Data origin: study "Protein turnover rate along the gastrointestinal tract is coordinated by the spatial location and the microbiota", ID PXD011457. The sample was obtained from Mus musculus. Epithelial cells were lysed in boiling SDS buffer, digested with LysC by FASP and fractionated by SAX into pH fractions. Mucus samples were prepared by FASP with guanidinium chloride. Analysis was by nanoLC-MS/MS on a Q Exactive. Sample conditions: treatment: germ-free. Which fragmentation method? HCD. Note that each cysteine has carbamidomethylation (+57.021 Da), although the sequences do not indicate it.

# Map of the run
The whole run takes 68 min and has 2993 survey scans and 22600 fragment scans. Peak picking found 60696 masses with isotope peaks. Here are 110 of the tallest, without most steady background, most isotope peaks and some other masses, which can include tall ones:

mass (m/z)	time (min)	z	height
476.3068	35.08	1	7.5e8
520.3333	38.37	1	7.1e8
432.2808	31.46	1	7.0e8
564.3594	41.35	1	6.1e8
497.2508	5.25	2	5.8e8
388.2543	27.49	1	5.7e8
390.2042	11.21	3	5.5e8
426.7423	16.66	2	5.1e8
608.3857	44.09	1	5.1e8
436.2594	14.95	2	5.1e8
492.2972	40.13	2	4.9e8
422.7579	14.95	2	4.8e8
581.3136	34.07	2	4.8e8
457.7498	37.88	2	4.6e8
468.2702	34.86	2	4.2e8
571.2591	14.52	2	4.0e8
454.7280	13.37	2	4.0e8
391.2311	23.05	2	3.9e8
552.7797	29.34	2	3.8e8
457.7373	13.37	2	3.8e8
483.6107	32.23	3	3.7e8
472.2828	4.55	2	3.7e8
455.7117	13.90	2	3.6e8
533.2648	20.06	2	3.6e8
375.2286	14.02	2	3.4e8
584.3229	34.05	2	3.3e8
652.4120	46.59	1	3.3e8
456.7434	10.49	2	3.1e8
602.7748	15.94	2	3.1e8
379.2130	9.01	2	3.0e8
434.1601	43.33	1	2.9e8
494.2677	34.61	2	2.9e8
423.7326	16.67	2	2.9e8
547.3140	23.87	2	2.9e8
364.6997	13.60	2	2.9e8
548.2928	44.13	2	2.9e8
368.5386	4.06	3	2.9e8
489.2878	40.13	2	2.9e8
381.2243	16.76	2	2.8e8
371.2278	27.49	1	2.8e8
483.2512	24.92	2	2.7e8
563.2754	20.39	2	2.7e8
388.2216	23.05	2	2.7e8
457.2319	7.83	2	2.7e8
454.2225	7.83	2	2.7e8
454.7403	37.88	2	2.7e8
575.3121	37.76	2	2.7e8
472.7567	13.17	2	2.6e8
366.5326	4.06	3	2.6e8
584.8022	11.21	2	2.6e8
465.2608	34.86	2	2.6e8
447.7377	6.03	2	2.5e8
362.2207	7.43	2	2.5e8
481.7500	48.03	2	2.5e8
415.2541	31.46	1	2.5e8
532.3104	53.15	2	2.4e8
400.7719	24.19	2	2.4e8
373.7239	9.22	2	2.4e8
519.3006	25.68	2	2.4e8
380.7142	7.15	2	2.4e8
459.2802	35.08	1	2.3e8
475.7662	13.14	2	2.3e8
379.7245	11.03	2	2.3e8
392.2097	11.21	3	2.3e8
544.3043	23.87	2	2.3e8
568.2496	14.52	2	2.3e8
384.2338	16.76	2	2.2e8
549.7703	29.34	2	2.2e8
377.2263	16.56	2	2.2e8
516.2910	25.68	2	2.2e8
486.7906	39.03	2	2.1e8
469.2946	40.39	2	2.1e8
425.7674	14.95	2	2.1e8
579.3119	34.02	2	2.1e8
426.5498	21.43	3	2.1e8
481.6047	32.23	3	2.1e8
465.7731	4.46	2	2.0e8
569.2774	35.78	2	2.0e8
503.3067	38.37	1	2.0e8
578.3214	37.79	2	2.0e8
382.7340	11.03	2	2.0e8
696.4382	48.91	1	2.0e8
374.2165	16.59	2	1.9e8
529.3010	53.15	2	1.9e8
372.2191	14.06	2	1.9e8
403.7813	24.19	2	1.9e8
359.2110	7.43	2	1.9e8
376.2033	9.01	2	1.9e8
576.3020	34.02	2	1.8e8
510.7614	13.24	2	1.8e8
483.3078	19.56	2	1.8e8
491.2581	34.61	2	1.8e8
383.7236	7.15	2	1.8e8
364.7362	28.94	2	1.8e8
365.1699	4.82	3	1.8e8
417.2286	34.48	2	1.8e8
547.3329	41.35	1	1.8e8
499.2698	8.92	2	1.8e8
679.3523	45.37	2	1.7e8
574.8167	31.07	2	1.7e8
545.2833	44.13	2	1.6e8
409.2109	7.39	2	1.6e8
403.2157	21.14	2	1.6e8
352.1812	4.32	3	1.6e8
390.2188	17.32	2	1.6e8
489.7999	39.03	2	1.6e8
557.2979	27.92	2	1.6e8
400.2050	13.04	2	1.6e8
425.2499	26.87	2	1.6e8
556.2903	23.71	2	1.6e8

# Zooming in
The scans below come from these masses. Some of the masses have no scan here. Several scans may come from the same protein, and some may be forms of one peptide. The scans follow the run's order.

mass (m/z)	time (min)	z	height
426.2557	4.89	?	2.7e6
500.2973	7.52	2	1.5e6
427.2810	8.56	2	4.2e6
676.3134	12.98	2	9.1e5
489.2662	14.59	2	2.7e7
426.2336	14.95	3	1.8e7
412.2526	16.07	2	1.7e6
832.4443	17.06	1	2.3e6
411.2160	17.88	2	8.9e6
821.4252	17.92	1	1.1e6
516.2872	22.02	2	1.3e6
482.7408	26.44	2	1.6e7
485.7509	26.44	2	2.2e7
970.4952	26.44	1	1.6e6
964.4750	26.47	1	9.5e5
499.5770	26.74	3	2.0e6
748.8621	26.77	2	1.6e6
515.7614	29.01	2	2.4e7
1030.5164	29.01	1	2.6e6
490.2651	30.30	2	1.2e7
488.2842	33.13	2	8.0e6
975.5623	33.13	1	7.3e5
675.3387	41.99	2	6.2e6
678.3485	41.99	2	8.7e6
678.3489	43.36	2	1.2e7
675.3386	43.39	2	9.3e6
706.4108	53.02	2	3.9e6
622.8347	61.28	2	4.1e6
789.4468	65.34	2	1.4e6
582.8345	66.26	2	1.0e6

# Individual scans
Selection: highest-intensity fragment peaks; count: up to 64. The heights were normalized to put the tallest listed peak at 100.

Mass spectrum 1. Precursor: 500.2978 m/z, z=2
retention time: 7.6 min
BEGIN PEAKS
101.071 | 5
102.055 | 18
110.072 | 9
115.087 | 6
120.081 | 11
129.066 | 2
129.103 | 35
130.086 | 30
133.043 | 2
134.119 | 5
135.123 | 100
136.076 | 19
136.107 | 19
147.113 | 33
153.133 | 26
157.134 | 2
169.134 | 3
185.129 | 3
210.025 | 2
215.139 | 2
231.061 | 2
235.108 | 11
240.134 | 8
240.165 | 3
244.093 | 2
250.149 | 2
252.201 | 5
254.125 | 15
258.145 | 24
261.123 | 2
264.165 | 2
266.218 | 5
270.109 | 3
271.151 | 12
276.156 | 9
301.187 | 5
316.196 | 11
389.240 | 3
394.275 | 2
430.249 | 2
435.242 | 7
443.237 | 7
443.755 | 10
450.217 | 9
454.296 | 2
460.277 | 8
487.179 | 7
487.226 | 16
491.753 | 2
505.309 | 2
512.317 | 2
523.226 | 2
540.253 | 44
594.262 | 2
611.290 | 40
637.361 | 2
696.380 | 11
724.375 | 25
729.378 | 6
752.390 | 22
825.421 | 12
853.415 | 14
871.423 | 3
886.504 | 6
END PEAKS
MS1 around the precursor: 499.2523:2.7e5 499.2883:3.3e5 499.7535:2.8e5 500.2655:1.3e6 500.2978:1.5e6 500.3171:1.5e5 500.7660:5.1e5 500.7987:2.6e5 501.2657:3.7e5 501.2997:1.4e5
Plausible peptides:
1. IK[Label:13C(6)]DDQQLK[Label:13C(6)] (90%)
Source protein: Synaptotagmin-like protein 2 (Sytl2, Q99N50)
Assignments: 101.071 (imm Q), 135.123 (y1-H2O), 136.107 (y1-NH3), 153.133 (y1), 266.218 (y2), 394.275 (y3), 435.242 (y7-NH3^2), 443.755 (y7^2), 505.309 (y4-NH3), 637.361 (y5), 752.390 (y6), 886.504 (y7)

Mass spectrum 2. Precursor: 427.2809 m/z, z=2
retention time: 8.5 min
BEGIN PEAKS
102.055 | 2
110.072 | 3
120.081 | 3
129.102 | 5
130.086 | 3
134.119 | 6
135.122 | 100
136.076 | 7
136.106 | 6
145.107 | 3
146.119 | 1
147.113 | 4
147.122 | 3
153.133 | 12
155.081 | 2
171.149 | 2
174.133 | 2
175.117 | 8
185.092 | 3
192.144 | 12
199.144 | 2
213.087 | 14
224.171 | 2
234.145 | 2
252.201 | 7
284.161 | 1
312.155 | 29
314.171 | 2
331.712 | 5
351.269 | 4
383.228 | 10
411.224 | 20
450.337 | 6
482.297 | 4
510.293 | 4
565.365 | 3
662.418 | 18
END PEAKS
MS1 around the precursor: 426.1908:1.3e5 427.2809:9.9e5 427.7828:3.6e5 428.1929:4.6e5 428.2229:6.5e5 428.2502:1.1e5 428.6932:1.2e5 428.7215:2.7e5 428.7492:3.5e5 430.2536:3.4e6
Plausible peptides:
1. GK[Label:13C(6)]PDVVVK[Label:13C(6)] (99%)
Source protein: Acetyl-CoA acetyltransferase, mitochondrial (Acat1, Q8QZT1)
Assignments: 135.122 (y1-H2O), 136.106 (y1-NH3), 153.133 (y1), 174.133 (b2-H2O), 175.117 (b2-NH3), 192.144 (b2), 252.201 (y2), 312.155 (PDV internal), 314.171 (DVV internal), 331.712 (y6^2), 351.269 (y3), 411.224 (PDVV internal), 450.337 (y4), 510.293 (PDVVV internal), 565.365 (y5), 662.418 (y6)

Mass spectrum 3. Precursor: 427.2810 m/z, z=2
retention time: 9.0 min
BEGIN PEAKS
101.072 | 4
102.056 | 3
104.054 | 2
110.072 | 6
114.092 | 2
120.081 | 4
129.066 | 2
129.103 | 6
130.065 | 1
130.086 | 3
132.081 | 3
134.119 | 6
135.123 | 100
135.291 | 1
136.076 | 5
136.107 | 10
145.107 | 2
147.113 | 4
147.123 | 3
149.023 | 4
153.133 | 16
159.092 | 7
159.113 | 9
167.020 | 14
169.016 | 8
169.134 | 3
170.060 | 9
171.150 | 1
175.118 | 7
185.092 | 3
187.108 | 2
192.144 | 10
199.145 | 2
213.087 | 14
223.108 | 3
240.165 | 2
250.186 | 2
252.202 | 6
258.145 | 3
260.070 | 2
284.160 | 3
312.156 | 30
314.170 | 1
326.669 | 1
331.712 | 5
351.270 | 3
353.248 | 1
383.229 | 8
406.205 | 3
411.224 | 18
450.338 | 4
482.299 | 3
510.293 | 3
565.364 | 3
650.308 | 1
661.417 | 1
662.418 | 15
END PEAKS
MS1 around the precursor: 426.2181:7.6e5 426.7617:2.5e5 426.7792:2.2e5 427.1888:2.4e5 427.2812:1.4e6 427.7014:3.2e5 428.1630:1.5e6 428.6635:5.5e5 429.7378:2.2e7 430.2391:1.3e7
The same precursor as scan 2. Shared peaks include scan 2's b2, y1, y2, y3, y4, y5, y6 and y6^2.
Plausible peptides:
1. GK[Label:13C(6)]PDVVVK[Label:13C(6)] (99%)
Source protein: Acetyl-CoA acetyltransferase, mitochondrial (Acat1, Q8QZT1)
Assignments: 135.123 (y1-H2O), 136.107 (y1-NH3), 153.133 (y1), 175.118 (b2-NH3), 192.144 (b2), 252.202 (y2), 331.712 (y6^2), 351.270 (y3), 450.338 (y4), 565.364 (y5), 662.418 (y6)

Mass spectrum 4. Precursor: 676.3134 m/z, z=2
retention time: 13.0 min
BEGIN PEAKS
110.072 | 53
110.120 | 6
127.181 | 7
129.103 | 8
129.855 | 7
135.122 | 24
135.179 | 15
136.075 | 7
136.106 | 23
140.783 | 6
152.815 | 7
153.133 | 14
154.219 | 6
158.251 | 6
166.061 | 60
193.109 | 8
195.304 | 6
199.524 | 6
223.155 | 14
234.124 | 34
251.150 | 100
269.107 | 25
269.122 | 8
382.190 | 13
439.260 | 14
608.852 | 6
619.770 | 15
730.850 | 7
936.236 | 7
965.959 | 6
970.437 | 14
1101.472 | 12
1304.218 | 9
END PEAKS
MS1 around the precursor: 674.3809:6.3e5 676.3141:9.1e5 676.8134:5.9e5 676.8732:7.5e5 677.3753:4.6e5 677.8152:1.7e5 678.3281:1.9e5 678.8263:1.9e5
Plausible peptides:
1. IHMGNCAENTAK[Label:13C(6)] (90%)
Source protein: Acetyl-CoA acetyltransferase, mitochondrial (Acat1, Q8QZT1)
Assignments: 110.072 (imm H), 135.122 (y1-H2O), 136.106 (y1-NH3), 153.133 (y1), 223.155 (a2), 251.150 (b2), 269.107 (HM internal), 382.190 (b3), 439.260 (y4), 619.770 (y11^2), 970.437 (y9), 1101.472 (y10)

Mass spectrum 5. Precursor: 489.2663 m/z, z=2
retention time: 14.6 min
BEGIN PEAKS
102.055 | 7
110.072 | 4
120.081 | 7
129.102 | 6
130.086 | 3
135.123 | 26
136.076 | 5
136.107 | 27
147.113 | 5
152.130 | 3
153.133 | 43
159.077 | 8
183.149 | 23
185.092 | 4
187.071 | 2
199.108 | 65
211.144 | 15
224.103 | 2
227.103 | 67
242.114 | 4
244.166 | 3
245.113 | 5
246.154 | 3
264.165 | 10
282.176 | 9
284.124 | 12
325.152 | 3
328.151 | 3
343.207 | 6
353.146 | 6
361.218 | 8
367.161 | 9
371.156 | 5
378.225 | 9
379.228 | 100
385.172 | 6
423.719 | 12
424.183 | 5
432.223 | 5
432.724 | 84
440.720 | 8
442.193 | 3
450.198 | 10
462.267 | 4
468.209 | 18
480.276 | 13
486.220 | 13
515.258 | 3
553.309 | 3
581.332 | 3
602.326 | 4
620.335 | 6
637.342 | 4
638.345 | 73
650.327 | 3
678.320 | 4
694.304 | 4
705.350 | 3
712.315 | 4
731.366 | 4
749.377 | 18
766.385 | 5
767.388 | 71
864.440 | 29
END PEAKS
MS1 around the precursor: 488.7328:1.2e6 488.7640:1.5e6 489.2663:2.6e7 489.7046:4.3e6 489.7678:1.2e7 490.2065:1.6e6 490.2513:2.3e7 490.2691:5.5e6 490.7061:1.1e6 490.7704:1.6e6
Plausible peptides:
1. LPEGTTPEK[Label:13C(6)] (99%)
Source protein: Serotransferrin (Tf, Q921I1)
Assignments: 102.055 (imm E), 135.123 (y1-H2O), 136.107 (y1-NH3), 153.133 (y1), 159.077 (GT internal), 183.149 (a2), 187.071 (EG internal), 199.108 (TP internal), 211.144 (b2), 227.103 (PE internal), 264.165 (y2-H2O), 282.176 (y2), 284.124 (PEG internal), 328.151 (TPE internal), 361.218 (y3-H2O), 379.228 (y3), 385.172 (PEGT internal), 423.719 (y8-H2O^2), 432.724 (y8^2), 462.267 (y4-H2O), 480.276 (y4), 486.220 (PEGTT internal), 620.335 (y6-H2O), 638.345 (y6), 749.377 (y7-H2O), 767.388 (y7), 864.440 (y8)

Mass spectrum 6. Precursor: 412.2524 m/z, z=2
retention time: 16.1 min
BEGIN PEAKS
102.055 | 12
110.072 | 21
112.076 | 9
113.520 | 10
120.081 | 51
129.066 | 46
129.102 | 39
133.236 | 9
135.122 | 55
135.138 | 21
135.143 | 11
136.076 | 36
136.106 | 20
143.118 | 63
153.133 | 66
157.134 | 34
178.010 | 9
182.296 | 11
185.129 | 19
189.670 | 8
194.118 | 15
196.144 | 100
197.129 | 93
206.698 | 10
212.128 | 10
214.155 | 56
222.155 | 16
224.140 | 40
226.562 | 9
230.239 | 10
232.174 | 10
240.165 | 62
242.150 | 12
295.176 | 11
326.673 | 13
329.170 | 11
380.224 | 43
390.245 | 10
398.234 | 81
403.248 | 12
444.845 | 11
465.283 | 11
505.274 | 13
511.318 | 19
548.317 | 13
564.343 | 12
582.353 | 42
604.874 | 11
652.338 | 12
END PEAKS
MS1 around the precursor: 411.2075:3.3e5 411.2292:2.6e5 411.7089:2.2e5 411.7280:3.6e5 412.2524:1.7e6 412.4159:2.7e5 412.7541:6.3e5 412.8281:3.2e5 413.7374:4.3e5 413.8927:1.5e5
Plausible peptides:
1. QIALGTSK[Label:13C(6)] (99%)
Source protein: DNA topoisomerase 1 (Top1, Q04750)
Assignments: 135.122 (y1-H2O), 136.106 (y1-NH3), 153.133 (y1), 214.155 (a2), 222.155 (y2-H2O), 224.140 (b2-H2O), 240.165 (y2), 242.150 (b2), 295.176 (b3-H2O), 380.224 (y4-H2O), 398.234 (y4), 403.248 (precursor-H2O^2), 465.283 (b5-H2O), 511.318 (y5), 564.343 (y6-H2O), 582.353 (y6)

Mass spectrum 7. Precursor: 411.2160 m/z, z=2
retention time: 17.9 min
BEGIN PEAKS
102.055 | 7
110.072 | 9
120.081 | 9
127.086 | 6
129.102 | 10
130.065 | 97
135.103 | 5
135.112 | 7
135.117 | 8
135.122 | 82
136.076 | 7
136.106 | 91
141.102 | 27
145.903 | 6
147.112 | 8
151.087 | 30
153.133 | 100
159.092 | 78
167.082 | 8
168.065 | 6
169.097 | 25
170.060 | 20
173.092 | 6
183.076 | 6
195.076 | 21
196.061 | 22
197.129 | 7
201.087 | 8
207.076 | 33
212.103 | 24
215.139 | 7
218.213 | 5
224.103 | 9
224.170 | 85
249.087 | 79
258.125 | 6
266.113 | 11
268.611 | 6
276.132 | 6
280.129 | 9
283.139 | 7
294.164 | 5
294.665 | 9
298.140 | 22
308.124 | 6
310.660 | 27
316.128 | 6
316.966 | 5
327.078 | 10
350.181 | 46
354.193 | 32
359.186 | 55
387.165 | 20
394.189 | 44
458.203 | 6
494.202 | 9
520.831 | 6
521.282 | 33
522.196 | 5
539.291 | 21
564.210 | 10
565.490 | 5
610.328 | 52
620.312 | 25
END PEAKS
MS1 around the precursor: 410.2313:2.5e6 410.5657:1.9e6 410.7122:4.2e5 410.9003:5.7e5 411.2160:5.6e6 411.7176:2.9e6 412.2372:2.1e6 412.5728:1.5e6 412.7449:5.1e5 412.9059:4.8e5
Plausible peptides:
1. NPAEWAK[Label:13C(6)] (99%)
Source protein: Serotransferrin (Tf, Q921I1)
Assignments: 102.055 (imm E), 135.122 (y1-H2O), 136.106 (y1-NH3), 153.133 (y1), 159.092 (imm W), 195.076 (b2-NH3), 212.103 (b2), 224.170 (y2), 266.113 (b3-NH3), 280.129 (PAE-H2O internal), 283.139 (b3), 298.140 (PAE internal), 354.193 (y6^2), 387.165 (AEW internal), 458.203 (AEWA internal), 521.282 (y4-H2O), 539.291 (y4), 610.328 (y5)

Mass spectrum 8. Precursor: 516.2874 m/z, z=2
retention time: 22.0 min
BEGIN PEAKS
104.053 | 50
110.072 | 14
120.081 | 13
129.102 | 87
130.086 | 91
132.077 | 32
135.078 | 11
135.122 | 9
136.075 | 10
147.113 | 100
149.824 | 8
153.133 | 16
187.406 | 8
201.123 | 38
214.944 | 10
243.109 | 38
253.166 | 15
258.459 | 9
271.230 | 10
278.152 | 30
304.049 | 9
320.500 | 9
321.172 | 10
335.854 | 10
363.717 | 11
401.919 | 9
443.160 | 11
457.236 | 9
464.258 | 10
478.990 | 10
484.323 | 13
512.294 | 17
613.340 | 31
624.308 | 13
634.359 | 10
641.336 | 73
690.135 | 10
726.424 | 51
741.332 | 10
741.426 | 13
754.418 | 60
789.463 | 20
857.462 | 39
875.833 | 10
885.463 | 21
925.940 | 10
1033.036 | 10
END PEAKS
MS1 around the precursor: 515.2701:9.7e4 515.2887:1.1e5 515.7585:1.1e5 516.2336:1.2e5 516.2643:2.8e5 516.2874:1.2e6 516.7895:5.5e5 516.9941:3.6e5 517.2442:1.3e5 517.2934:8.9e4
Plausible peptides:
1. NQLREIMK (99%)
Source protein: Annexin A8 (Anxa8, O35640)
Assignments: 104.053 (imm M), 129.102 (y1-H2O), 130.086 (y1-NH3), 147.113 (y1), 243.109 (b2), 278.152 (y2), 321.172 (b5^2), 512.294 (b4), 613.340 (a5), 624.308 (b5-NH3), 641.336 (b5), 726.424 (a6), 754.418 (b6), 789.463 (y6), 857.462 (a7), 885.463 (b7)

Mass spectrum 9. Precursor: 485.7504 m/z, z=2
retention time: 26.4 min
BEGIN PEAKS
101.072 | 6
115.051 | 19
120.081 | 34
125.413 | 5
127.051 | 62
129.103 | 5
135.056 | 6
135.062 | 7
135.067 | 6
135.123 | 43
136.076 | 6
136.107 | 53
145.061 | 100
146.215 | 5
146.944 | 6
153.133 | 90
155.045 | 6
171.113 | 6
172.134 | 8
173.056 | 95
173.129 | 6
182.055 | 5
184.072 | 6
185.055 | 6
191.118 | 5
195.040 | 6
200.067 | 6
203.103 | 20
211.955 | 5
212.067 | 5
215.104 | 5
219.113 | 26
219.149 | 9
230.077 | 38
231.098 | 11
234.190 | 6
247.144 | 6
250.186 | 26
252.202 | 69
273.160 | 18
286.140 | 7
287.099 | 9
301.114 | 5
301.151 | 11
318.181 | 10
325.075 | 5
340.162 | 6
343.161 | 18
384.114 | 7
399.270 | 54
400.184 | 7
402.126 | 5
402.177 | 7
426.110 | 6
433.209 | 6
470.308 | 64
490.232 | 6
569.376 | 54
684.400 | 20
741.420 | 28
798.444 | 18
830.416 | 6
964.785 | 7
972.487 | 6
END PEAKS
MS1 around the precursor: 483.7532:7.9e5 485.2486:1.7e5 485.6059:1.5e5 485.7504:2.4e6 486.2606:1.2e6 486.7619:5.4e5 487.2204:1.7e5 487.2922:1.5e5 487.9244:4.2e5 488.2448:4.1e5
Plausible peptides:
1. DGGGDVAFVK[Label:13C(6)] (99%)
Source protein: Serotransferrin (Tf, Q921I1)
Assignments: 115.051 (GG internal), 120.081 (imm F), 135.123 (y1-H2O), 136.107 (y1-NH3), 145.061 (a2), 153.133 (y1), 155.045 (b2-H2O), 171.113 (VA internal), 173.056 (b2), 191.118 (AF-CO internal), 212.067 (b3-H2O), 215.104 (DV internal), 219.113 (AF internal), 219.149 (FV-CO internal), 230.077 (b3), 234.190 (y2-H2O), 247.144 (FV internal), 252.202 (y2), 286.140 (DVA internal), 287.099 (b4), 318.181 (VAF internal), 343.161 (GDVA internal), 384.114 (b5-H2O), 399.270 (y3), 402.126 (b5), 433.209 (DVAF internal), 470.308 (y4), 569.376 (y5), 684.400 (y6), 741.420 (y7), 798.444 (y8)

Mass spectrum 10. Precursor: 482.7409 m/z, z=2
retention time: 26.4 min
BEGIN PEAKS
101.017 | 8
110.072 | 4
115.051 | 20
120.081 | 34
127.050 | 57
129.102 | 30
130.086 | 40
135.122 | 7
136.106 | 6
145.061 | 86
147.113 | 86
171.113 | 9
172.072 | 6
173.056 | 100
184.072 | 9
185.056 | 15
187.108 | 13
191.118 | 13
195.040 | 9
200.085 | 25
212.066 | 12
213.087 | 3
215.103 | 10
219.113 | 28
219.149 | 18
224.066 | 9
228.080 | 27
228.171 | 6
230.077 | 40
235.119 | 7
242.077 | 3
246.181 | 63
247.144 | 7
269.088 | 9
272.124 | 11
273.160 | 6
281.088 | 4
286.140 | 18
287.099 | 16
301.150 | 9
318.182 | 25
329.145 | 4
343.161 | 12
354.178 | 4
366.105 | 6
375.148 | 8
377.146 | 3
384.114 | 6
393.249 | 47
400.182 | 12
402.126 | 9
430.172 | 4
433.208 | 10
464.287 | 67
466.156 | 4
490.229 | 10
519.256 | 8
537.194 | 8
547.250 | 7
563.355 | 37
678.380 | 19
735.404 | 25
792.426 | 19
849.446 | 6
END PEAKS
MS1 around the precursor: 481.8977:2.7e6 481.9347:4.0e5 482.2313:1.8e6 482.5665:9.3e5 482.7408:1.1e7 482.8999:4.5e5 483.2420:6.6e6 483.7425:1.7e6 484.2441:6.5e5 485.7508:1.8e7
Against scan 9, the neutral mass is about 6.02 Da lighter. The peaks in common include scan 9's b2, b3, b4 and b5. Shifted by that mass: scan 9's y1 to 147.113, y2 to 246.181, y3 to 393.249, y4 to 464.287, y5 to 563.355.
Plausible peptides:
1. DGGGDVAFVK (99%)
Source protein: Serotransferrin (Tf, Q921I1)
Assignments: 115.051 (GG internal), 120.081 (imm F), 129.102 (y1-H2O), 130.086 (y1-NH3), 145.061 (a2), 147.113 (y1), 171.113 (VA internal), 172.072 (GGG internal), 173.056 (b2), 187.108 (DV-CO internal), 191.118 (AF-CO internal), 212.066 (b3-H2O), 215.103 (DV internal), 219.113 (AF internal), 219.149 (FV-CO internal), 228.171 (y2-H2O), 230.077 (b3), 246.181 (y2), 247.144 (FV internal), 269.088 (b4-H2O), 272.124 (GDV internal), 286.140 (DVA internal), 287.099 (b4), 318.182 (VAF internal), 329.145 (GGDV internal), 343.161 (GDVA internal), 384.114 (b5-H2O), 393.249 (y3), 402.126 (b5), 433.208 (DVAF internal), 464.287 (y4), 563.355 (y5), 678.380 (y6), 735.404 (y7), 792.426 (y8), 849.446 (y9)

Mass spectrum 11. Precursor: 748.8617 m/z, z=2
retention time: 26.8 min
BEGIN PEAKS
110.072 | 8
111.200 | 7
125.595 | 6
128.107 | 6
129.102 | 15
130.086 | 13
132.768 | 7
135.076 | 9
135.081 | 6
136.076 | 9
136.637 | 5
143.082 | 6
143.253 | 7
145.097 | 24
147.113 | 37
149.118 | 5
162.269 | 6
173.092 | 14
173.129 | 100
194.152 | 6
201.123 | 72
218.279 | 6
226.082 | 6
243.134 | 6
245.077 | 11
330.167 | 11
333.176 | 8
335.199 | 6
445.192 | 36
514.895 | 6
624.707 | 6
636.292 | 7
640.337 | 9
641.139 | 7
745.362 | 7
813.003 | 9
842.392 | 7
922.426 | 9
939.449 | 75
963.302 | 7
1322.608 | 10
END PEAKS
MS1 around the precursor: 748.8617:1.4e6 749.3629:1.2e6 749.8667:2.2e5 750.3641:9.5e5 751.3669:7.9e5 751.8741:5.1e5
Plausible peptides:
1. SLEDIPSDSSNQAK[Label:13C(6)] (85%)
Source protein: Synaptotagmin-like protein 2 (Sytl2, Q99N50)
Assignments: 173.129 (a2), 201.123 (b2), 243.134 (LE internal), 245.077 (ED internal), 330.167 (b3), 335.199 (y3-NH3), 445.192 (b4), 640.337 (y6), 842.392 (y8), 922.426 (y9-NH3), 939.449 (y9)

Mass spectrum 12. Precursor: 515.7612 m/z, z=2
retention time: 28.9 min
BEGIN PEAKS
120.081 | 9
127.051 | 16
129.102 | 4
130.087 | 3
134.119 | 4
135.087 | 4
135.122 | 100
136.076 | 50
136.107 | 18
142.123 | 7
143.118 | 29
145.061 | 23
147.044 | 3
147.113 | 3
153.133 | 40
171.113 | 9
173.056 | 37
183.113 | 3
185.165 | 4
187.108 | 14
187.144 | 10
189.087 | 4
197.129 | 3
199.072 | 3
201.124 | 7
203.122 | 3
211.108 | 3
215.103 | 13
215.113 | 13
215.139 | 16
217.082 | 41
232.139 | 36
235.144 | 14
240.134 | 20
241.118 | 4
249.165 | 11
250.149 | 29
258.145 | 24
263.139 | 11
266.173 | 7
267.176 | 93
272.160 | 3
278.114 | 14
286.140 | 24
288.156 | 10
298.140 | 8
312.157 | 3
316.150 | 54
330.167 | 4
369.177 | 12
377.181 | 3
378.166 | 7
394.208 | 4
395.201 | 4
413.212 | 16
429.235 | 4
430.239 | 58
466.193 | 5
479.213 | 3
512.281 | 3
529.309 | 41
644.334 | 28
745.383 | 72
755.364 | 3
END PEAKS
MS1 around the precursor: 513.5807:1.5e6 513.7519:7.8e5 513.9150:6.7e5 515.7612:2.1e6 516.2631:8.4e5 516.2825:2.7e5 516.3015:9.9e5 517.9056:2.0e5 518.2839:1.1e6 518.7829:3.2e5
Plausible peptides:
1. DGLTDVYNK[Label:13C(6)] (99%)
Source protein: Acetyl-CoA acetyltransferase, mitochondrial (Acat1, Q8QZT1)
Assignments: 135.122 (y1-H2O), 136.076 (imm Y), 136.107 (y1-NH3), 143.118 (GL-CO internal), 145.061 (a2), 153.133 (y1), 171.113 (GL internal), 173.056 (b2), 187.108 (DV-CO internal), 187.144 (LT-CO internal), 189.087 (TD-CO internal), 197.129 (LT-H2O internal), 199.072 (TD-H2O internal), 215.103 (DV internal), 215.139 (LT internal), 217.082 (TD internal), 235.144 (VY-CO internal), 249.165 (y2-H2O), 250.149 (y2-NH3), 258.145 (a3), 263.139 (VY internal), 267.176 (y2), 272.160 (GLT internal), 278.114 (YN internal), 286.140 (b3), 298.140 (TDV-H2O internal), 312.157 (LTD-H2O internal), 316.150 (TDV internal), 330.167 (LTD internal), 369.177 (b4-H2O), 377.181 (VYN internal), 378.166 (DVY internal), 413.212 (y3-NH3), 429.235 (LTDV internal), 430.239 (y3), 479.213 (TDVY internal), 512.281 (y4-NH3), 529.309 (y4), 644.334 (y5), 745.383 (y6)

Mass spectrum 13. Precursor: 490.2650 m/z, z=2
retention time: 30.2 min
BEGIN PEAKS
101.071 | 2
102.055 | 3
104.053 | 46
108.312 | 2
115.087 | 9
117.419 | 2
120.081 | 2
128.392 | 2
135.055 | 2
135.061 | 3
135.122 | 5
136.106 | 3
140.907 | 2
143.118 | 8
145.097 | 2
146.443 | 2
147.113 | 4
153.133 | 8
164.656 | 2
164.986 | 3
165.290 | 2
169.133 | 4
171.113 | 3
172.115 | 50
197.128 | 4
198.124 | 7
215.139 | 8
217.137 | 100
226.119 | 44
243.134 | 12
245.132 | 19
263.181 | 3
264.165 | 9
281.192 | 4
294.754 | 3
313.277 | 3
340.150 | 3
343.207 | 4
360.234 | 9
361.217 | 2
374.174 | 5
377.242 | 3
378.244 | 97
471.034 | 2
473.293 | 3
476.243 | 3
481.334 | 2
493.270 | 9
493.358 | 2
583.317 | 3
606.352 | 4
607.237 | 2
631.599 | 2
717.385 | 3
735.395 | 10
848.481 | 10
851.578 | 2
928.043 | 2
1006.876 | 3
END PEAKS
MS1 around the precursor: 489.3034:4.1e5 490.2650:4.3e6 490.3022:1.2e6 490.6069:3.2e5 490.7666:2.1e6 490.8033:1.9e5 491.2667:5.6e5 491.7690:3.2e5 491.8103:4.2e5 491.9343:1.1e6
Plausible peptides:
1. MLEIDPQK[Label:13C(6)] (99%)
Source protein: Acetyl-CoA acetyltransferase, mitochondrial (Acat1, Q8QZT1)
Assignments: 101.071 (imm Q), 102.055 (imm E), 104.053 (imm M), 135.122 (y1-H2O), 136.106 (y1-NH3), 153.133 (y1), 198.124 (PQ-CO internal), 215.139 (LE-CO internal), 217.137 (a2), 226.119 (PQ internal), 243.134 (LE internal), 245.132 (b2), 263.181 (y2-H2O), 264.165 (y2-NH3), 281.192 (y2), 360.234 (y3-H2O), 361.217 (y3-NH3), 374.174 (b3), 378.244 (y3), 476.243 (y4-NH3), 493.270 (y4), 606.352 (y5), 717.385 (y6-H2O), 735.395 (y6), 848.481 (y7)

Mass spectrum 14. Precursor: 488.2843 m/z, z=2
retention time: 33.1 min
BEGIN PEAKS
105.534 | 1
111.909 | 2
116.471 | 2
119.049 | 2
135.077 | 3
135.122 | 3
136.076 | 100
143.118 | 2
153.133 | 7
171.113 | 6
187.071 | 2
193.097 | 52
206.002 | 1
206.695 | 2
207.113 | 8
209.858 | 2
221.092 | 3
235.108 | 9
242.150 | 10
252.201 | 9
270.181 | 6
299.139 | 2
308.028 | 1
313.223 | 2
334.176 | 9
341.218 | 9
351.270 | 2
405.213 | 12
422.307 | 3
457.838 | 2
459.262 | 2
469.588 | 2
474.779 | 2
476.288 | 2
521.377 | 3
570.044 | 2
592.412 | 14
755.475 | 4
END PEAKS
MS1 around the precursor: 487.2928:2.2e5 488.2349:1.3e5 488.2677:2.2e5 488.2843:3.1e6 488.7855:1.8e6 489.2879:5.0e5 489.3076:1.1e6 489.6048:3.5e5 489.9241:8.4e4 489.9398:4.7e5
Plausible peptides:
1. GYYAVAVVK[Label:13C(6)] (99%)
Source protein: Serotransferrin (Tf, Q921I1)
Assignments: 135.122 (y1-H2O), 136.076 (imm Y), 143.118 (AV-CO internal), 153.133 (y1), 171.113 (AV internal), 193.097 (a2), 207.113 (YA-CO internal), 221.092 (b2), 235.108 (YA internal), 242.150 (AVA internal), 252.201 (y2), 270.181 (VAV internal), 334.176 (YAV internal), 341.218 (AVAV internal), 351.270 (y3), 405.213 (YAVA internal), 422.307 (y4), 521.377 (y5), 592.412 (y6), 755.475 (y7)

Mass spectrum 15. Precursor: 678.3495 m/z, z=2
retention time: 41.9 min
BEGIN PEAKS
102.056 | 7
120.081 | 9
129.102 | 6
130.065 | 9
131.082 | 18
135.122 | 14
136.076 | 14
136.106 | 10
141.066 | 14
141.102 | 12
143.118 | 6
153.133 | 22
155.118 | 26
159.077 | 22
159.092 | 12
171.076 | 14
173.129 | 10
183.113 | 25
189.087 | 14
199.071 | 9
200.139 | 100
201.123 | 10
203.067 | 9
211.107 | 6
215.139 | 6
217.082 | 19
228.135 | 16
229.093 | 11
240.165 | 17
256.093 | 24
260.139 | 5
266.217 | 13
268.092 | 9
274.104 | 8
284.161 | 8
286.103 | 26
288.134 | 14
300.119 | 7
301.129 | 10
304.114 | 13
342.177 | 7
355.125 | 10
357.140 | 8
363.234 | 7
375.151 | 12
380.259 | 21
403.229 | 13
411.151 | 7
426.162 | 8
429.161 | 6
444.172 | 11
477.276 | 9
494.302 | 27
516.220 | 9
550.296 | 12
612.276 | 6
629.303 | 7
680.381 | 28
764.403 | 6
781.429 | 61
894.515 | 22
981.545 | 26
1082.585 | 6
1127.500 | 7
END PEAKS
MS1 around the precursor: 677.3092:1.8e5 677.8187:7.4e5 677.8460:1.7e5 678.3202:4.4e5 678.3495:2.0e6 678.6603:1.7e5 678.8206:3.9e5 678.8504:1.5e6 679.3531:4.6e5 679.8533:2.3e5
Plausible peptides:
1. ASDTSITWNNLK[Label:13C(6)] (99%)
Source protein: Serotransferrin (Tf, Q921I1)
Assignments: 131.082 (a2), 135.122 (y1-H2O), 136.106 (y1-NH3), 141.066 (b2-H2O), 153.133 (y1), 159.077 (b2), 159.092 (imm W), 171.076 (TS-H2O internal), 173.129 (SI-CO internal), 183.113 (SI-H2O internal), 189.087 (TS internal), 199.071 (DT-H2O internal), 200.139 (NL-CO internal), 201.123 (SI internal), 203.067 (SD internal), 215.139 (IT internal), 217.082 (DT internal), 228.135 (NL internal), 229.093 (NN internal), 256.093 (b3-H2O), 260.139 (TW-CO internal), 266.217 (y2), 274.104 (b3), 286.103 (SDT-H2O internal), 288.134 (TW internal), 301.129 (WN internal), 304.114 (SDT internal), 342.177 (NNL internal), 357.140 (b4-H2O), 363.234 (y3-NH3), 375.151 (b4), 380.259 (y3), 444.172 (b5-H2O), 477.276 (y4-NH3), 494.302 (y4), 516.220 (TWNN internal), 680.381 (y5), 764.403 (y6-NH3), 781.429 (y6), 894.515 (y7), 981.545 (y8), 1082.585 (y9)

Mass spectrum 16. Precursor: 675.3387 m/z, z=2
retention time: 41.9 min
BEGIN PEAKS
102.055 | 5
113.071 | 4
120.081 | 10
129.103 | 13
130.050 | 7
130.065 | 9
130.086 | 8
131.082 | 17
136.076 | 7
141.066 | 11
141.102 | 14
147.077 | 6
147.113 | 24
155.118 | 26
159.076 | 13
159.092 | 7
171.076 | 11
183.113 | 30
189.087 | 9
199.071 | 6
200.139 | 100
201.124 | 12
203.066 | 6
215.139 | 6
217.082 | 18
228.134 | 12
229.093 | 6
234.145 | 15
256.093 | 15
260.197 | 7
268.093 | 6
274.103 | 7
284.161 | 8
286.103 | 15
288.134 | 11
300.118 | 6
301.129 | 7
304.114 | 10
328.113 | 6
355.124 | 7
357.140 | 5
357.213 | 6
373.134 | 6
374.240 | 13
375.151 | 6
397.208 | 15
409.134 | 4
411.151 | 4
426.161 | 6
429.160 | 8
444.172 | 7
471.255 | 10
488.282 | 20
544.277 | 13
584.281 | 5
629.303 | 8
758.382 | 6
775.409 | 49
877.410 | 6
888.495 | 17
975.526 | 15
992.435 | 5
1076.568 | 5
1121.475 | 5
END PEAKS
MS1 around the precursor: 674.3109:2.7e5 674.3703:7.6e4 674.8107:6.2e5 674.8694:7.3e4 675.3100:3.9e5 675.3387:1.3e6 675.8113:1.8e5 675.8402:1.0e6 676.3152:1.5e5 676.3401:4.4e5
Against scan 15, the neutral mass is about 6.02 Da lighter. Shared peaks include scan 15's b2, b3 and b4. Shifted by that mass: that scan's y1 to 147.113, y2 to 260.197, y3 to 374.240, y4 to 488.282, y6 to 775.409.
Plausible peptides:
1. ASDTSITWNNLK (99%)
Source protein: Serotransferrin (Tf, Q921I1)
Assignments: 129.103 (y1-H2O), 130.086 (y1-NH3), 131.082 (a2), 141.066 (b2-H2O), 147.113 (y1), 159.076 (b2), 159.092 (imm W), 256.093 (b3-H2O), 260.197 (y2), 274.103 (b3), 286.103 (SDT-H2O internal), 304.114 (SDT internal), 357.140 (b4-H2O), 357.213 (y3-NH3), 374.240 (y3), 375.151 (b4), 444.172 (b5-H2O), 471.255 (y4-NH3), 488.282 (y4), 758.382 (y6-NH3), 775.409 (y6), 888.495 (y7), 975.526 (y8), 1076.568 (y9)

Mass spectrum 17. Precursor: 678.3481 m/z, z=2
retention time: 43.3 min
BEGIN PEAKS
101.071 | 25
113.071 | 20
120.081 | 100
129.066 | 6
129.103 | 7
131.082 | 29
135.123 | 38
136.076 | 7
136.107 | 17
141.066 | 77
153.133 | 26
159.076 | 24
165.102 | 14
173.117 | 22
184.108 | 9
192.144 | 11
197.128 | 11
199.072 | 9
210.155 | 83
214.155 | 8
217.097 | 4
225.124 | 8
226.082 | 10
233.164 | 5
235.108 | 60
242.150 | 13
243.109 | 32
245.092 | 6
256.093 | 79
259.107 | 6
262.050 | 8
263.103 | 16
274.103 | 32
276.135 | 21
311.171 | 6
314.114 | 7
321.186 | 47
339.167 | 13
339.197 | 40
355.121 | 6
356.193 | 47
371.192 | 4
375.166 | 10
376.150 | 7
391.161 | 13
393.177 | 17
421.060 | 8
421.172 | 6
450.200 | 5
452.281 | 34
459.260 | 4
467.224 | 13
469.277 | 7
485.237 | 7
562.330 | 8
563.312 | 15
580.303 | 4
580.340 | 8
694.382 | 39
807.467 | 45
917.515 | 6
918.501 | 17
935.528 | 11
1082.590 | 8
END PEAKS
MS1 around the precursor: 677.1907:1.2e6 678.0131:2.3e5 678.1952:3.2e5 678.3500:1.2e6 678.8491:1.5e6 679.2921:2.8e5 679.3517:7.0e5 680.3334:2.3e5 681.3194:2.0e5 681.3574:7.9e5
Plausible peptides:
1. GTDFQLNQLEGK[Label:13C(6)] (99%)
Source protein: Serotransferrin (Tf, Q921I1)
Assignments: 101.071 (imm Q), 120.081 (imm F), 131.082 (a2), 135.123 (y1-H2O), 136.107 (y1-NH3), 141.066 (b2-H2O), 153.133 (y1), 159.076 (b2), 192.144 (y2-H2O), 210.155 (y2), 214.155 (QL-CO internal), 235.108 (DF-CO internal), 242.150 (QL internal), 243.109 (NQ internal), 256.093 (b3-H2O), 263.103 (DF internal), 274.103 (b3), 276.135 (FQ internal), 321.186 (y3-H2O), 339.197 (y3), 356.193 (QLN internal), 371.192 (QLE internal), 391.161 (DFQ internal), 393.177 (a4), 421.172 (b4), 452.281 (y4), 459.260 (y8-H2O^2), 469.277 (LNQL internal), 485.237 (NQLE internal), 562.330 (y5-H2O), 563.312 (y5-NH3), 580.340 (y5), 694.382 (y6), 807.467 (y7), 917.515 (y8-H2O), 918.501 (y8-NH3), 935.528 (y8), 1082.590 (y9)

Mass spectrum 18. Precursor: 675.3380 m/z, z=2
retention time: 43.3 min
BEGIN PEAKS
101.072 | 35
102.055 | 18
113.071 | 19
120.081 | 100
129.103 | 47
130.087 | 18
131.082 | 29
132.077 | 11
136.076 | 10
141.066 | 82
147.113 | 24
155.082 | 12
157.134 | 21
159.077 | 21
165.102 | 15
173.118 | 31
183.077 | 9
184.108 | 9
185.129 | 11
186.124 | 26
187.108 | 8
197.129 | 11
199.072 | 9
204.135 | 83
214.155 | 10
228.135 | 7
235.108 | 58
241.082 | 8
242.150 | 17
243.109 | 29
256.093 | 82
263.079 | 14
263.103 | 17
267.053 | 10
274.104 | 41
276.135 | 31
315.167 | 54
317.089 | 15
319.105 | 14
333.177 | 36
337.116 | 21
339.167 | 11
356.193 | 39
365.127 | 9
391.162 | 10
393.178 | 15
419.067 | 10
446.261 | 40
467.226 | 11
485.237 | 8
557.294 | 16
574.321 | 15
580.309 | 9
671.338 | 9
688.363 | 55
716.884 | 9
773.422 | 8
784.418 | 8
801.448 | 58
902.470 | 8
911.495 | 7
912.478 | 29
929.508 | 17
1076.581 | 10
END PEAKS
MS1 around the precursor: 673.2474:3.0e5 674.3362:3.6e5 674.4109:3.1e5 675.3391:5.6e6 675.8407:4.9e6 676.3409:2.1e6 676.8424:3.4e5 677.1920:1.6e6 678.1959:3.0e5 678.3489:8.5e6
Against scan 17, the neutral mass is about 6.02 Da lighter. The peaks in common include scan 17's b2 and b3. Shifted by that mass: that scan's y1 to 147.113, y2 to 204.135, y3 to 333.177, y4 to 446.261, y5 to 574.321.
Plausible peptides:
1. GTDFQLNQLEGK (99%)
Source protein: Serotransferrin (Tf, Q921I1)
Assignments: 101.072 (imm Q), 102.055 (imm E), 120.081 (imm F), 129.103 (y1-H2O), 130.087 (y1-NH3), 131.082 (a2), 141.066 (b2-H2O), 147.113 (y1), 159.077 (b2), 186.124 (y2-H2O), 187.108 (y2-NH3), 204.135 (y2), 214.155 (QL-CO internal), 228.135 (LN internal), 235.108 (DF-CO internal), 242.150 (QL internal), 243.109 (NQ internal), 256.093 (b3-H2O), 263.103 (DF internal), 274.104 (b3), 276.135 (FQ internal), 315.167 (y3-H2O), 333.177 (y3), 356.193 (QLN internal), 391.162 (DFQ internal), 446.261 (y4), 485.237 (NQLE internal), 557.294 (y5-NH3), 574.321 (y5), 671.338 (y6-NH3), 688.363 (y6), 784.418 (y7-NH3), 801.448 (y7), 911.495 (y8-H2O), 912.478 (y8-NH3), 929.508 (y8), 1076.581 (y9)

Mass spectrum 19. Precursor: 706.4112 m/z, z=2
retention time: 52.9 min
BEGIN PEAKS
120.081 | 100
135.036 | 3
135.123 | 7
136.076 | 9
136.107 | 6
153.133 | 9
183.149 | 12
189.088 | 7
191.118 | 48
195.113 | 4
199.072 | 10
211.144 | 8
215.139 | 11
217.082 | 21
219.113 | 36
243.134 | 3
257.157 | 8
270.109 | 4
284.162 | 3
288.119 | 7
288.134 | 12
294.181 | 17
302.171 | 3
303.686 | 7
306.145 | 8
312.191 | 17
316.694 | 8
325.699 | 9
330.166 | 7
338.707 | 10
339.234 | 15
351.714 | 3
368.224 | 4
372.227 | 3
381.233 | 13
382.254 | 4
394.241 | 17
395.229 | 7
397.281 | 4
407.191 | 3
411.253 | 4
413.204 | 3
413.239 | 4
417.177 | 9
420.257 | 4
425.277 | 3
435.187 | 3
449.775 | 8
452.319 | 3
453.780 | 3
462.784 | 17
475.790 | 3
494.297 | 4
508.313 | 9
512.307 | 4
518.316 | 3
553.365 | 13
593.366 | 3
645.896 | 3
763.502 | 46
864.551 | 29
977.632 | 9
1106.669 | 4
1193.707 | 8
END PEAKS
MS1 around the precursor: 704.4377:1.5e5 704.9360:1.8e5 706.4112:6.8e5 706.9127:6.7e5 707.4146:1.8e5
Plausible peptides:
1. FASEITPITISVK[Label:13C(6)] (99%)
Source protein: Acetyl-CoA acetyltransferase, mitochondrial (Acat1, Q8QZT1)
Assignments: 120.081 (imm F), 135.123 (y1-H2O), 136.107 (y1-NH3), 153.133 (y1), 183.149 (PI-CO internal), 189.088 (SE-CO internal), 191.118 (a2), 199.072 (SE-H2O internal), 211.144 (PI internal), 215.139 (IT internal), 217.082 (SE internal), 219.113 (b2), 243.134 (EI internal), 270.109 (ASE-H2O internal), 284.162 (TIS-H2O internal), 288.119 (ASE internal), 288.134 (b3-H2O), 294.181 (ITP-H2O internal), 302.171 (TIS internal), 306.145 (b3), 312.191 (ITP internal), 330.166 (SEI internal), 339.234 (y3), 382.254 (y7^2), 407.191 (a4), 413.239 (TPIT internal), 417.177 (b4-H2O), 425.277 (ITPI internal), 435.187 (b4), 452.319 (y4), 512.307 (PITIS internal), 553.365 (y5), 763.502 (y7), 864.551 (y8), 977.632 (y9), 1106.669 (y10), 1193.707 (y11)

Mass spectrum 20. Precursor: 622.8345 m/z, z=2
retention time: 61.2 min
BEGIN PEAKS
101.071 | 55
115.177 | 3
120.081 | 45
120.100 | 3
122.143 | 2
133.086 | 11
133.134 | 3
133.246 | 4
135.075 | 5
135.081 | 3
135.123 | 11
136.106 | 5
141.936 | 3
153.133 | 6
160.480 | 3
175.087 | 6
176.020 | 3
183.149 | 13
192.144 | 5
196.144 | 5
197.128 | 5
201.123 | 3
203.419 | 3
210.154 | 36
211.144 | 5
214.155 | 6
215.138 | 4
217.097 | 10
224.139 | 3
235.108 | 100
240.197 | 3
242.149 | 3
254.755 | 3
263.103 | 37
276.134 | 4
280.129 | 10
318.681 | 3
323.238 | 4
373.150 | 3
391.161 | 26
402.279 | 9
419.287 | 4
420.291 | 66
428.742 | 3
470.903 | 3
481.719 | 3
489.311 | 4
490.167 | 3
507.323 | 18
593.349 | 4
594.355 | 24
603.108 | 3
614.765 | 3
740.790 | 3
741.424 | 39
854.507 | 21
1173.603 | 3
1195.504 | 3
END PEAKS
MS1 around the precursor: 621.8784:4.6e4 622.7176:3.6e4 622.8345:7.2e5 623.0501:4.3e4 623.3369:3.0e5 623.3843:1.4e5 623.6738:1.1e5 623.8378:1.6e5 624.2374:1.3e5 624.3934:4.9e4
Plausible peptides:
1. DFQLFSSPLGK[Label:13C(6)] (99%)
Source protein: Serotransferrin (Tf, Q921I1)
Assignments: 101.071 (imm Q), 120.081 (imm F), 135.123 (y1-H2O), 136.106 (y1-NH3), 153.133 (y1), 183.149 (PL-CO internal), 192.144 (y2-H2O), 210.154 (y2), 211.144 (PL internal), 214.155 (QL-CO internal), 235.108 (a2), 242.149 (QL internal), 263.103 (b2), 276.134 (FQ internal), 323.238 (y3), 373.150 (b3-H2O), 391.161 (b3), 402.279 (y4-H2O), 420.291 (y4), 489.311 (y5-H2O), 507.323 (y5), 594.355 (y6), 741.424 (y7), 854.507 (y8)

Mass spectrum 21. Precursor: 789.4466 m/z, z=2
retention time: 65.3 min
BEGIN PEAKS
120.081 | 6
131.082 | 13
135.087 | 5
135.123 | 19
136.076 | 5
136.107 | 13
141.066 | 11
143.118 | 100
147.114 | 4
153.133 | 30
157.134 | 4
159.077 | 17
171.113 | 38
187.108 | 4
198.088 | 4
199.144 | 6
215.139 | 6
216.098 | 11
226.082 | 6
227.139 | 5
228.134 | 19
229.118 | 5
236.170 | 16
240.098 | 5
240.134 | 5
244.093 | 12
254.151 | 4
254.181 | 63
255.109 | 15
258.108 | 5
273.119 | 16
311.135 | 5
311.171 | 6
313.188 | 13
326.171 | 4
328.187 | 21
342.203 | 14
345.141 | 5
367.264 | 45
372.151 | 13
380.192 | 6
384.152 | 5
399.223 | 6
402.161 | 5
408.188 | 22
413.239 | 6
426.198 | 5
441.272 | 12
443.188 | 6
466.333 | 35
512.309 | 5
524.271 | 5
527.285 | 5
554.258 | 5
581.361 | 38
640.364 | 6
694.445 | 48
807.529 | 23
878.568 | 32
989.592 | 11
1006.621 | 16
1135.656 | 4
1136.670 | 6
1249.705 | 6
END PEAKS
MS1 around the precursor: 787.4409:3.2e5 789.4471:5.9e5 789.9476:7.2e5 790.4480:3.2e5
Plausible peptides:
1. GIGTNEQAIIDVLTK[Label:13C(6)] (99%)
Source protein: Annexin A8 (Anxa8, O35640)
Assignments: 131.082 (GT-CO internal), 135.123 (y1-H2O), 136.107 (y1-NH3), 141.066 (GT-H2O internal), 143.118 (a2), 153.133 (y1), 159.077 (GT internal), 171.113 (b2), 198.088 (TN-H2O internal), 215.139 (LT internal), 216.098 (TN internal), 226.082 (NE-H2O internal), 228.134 (b3), 229.118 (ID internal), 236.170 (y2-H2O), 240.098 (EQ-H2O internal), 244.093 (NE internal), 254.181 (y2), 255.109 (GTN-H2O internal), 258.108 (EQ internal), 273.119 (GTN internal), 311.171 (b4-H2O), 313.188 (QAI internal), 328.187 (IDV internal), 342.203 (IID internal), 345.141 (TNE internal), 367.264 (y3), 372.151 (NEQ internal), 402.161 (GTNE internal), 413.239 (AIID internal), 426.198 (b5-NH3), 441.272 (IIDV internal), 443.188 (NEQA internal), 466.333 (y4), 554.258 (b6-H2O), 581.361 (y5), 694.445 (y6), 807.529 (y7), 878.568 (y8), 989.592 (y9-NH3), 1006.621 (y9), 1249.705 (y11)

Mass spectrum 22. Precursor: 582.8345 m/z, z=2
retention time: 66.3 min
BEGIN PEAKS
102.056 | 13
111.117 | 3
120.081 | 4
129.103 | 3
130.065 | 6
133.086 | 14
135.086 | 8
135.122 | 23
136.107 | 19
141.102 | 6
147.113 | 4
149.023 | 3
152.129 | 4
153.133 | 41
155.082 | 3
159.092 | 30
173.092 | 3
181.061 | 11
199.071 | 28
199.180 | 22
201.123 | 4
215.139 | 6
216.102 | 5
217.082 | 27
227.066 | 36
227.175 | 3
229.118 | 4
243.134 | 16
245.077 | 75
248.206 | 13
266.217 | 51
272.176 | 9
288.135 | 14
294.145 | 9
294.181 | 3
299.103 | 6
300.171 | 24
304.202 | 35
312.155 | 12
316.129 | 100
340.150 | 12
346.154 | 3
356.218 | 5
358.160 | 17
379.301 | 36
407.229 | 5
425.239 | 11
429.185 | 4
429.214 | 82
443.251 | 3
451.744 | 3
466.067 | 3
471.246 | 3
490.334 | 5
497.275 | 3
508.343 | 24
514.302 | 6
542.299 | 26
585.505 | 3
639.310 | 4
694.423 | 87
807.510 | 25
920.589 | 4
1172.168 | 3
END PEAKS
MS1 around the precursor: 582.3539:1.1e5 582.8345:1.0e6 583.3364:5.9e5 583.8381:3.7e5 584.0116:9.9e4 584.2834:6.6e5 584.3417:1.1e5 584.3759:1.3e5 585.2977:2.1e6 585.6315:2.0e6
Plausible peptides:
1. EDLIWEILK[Label:13C(6)] (99%)
Source protein: Serotransferrin (Tf, Q921I1)
Assignments: 102.056 (a1), 135.122 (y1-H2O), 136.107 (y1-NH3), 153.133 (y1), 159.092 (imm W), 199.180 (LI-CO internal), 201.123 (DL-CO internal), 215.139 (EI-CO internal), 217.082 (a2), 227.066 (b2-H2O), 227.175 (LI internal), 229.118 (DL internal), 243.134 (EI internal), 245.077 (b2), 248.206 (y2-H2O), 266.217 (y2), 272.176 (IW-CO internal), 288.135 (WE-CO internal), 300.171 (IW internal), 316.129 (WE internal), 340.150 (b3-H2O), 356.218 (EIL internal), 358.160 (b3), 379.301 (y3), 429.214 (IWE internal), 443.251 (a4), 471.246 (b4), 490.334 (y4-H2O), 508.343 (y4), 542.299 (LIWE internal), 639.310 (b5-H2O), 694.423 (y5), 807.510 (y6), 920.589 (y7)

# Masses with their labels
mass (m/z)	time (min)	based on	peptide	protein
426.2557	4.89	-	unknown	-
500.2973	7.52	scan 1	IK[Label:13C(6)]DDQQLK[Label:13C(6)]	Sytl2
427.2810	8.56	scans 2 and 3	GK[Label:13C(6)]PDVVVK[Label:13C(6)]	Acat1
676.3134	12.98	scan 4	IHMGNCAENTAK[Label:13C(6)]	Acat1
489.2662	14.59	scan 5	LPEGTTPEK[Label:13C(6)]	Tf
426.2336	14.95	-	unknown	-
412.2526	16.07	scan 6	QIALGTSK[Label:13C(6)]	Top1
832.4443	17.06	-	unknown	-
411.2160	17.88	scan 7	NPAEWAK[Label:13C(6)]	Tf
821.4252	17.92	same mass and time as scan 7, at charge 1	NPAEWAK[Label:13C(6)]	Tf
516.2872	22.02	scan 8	NQLREIMK	Anxa8
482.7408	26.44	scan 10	DGGGDVAFVK	Tf
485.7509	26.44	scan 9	DGGGDVAFVK[Label:13C(6)]	Tf
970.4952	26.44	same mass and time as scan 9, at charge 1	DGGGDVAFVK[Label:13C(6)]	Tf
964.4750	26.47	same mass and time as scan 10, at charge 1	DGGGDVAFVK	Tf
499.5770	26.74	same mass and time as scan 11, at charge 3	SLEDIPSDSSNQAK[Label:13C(6)]	Sytl2
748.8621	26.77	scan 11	SLEDIPSDSSNQAK[Label:13C(6)]	Sytl2
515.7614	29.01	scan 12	DGLTDVYNK[Label:13C(6)]	Acat1
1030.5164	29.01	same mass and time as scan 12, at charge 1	DGLTDVYNK[Label:13C(6)]	Acat1
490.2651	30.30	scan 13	MLEIDPQK[Label:13C(6)]	Acat1
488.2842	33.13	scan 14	GYYAVAVVK[Label:13C(6)]	Tf
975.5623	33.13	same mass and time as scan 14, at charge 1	GYYAVAVVK[Label:13C(6)]	Tf
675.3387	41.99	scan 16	ASDTSITWNNLK	Tf
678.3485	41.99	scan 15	ASDTSITWNNLK[Label:13C(6)]	Tf
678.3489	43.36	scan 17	GTDFQLNQLEGK[Label:13C(6)]	Tf
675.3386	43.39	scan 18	GTDFQLNQLEGK	Tf
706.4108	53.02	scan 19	FASEITPITISVK[Label:13C(6)]	Acat1
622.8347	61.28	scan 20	DFQLFSSPLGK[Label:13C(6)]	Tf
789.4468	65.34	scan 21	GIGTNEQAIIDVLTK[Label:13C(6)]	Anxa8
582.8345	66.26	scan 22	EDLIWEILK[Label:13C(6)]	Tf

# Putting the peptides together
- Scans 1 and 11: 2 peptides of Synaptotagmin-like protein 2 (Sytl2, Q99N50). These scans cover residues 40-47 and 511-524 of its 950 residues.
- Scans 2, 3, 4, 12, 13 and 19: 5 peptides of Acetyl-CoA acetyltransferase, mitochondrial (Acat1, Q8QZT1). These scans cover residues 179-199, 228-248 and 363-370 of its 424 residues.
- Scans 5, 7, 9, 10, 14, 15, 16, 17, 18, 20 and 22: 8 peptides of Serotransferrin (Tf, Q921I1). These scans cover residues 123-134, 216-225, 279-287, 300-310, 447-467, 566-572 and 659-667 of its 697 residues.
- Scans 8 and 21: 2 peptides of Annexin A8 (Anxa8, O35640). These scans cover residues 36-50 and 126-133 of its 327 residues.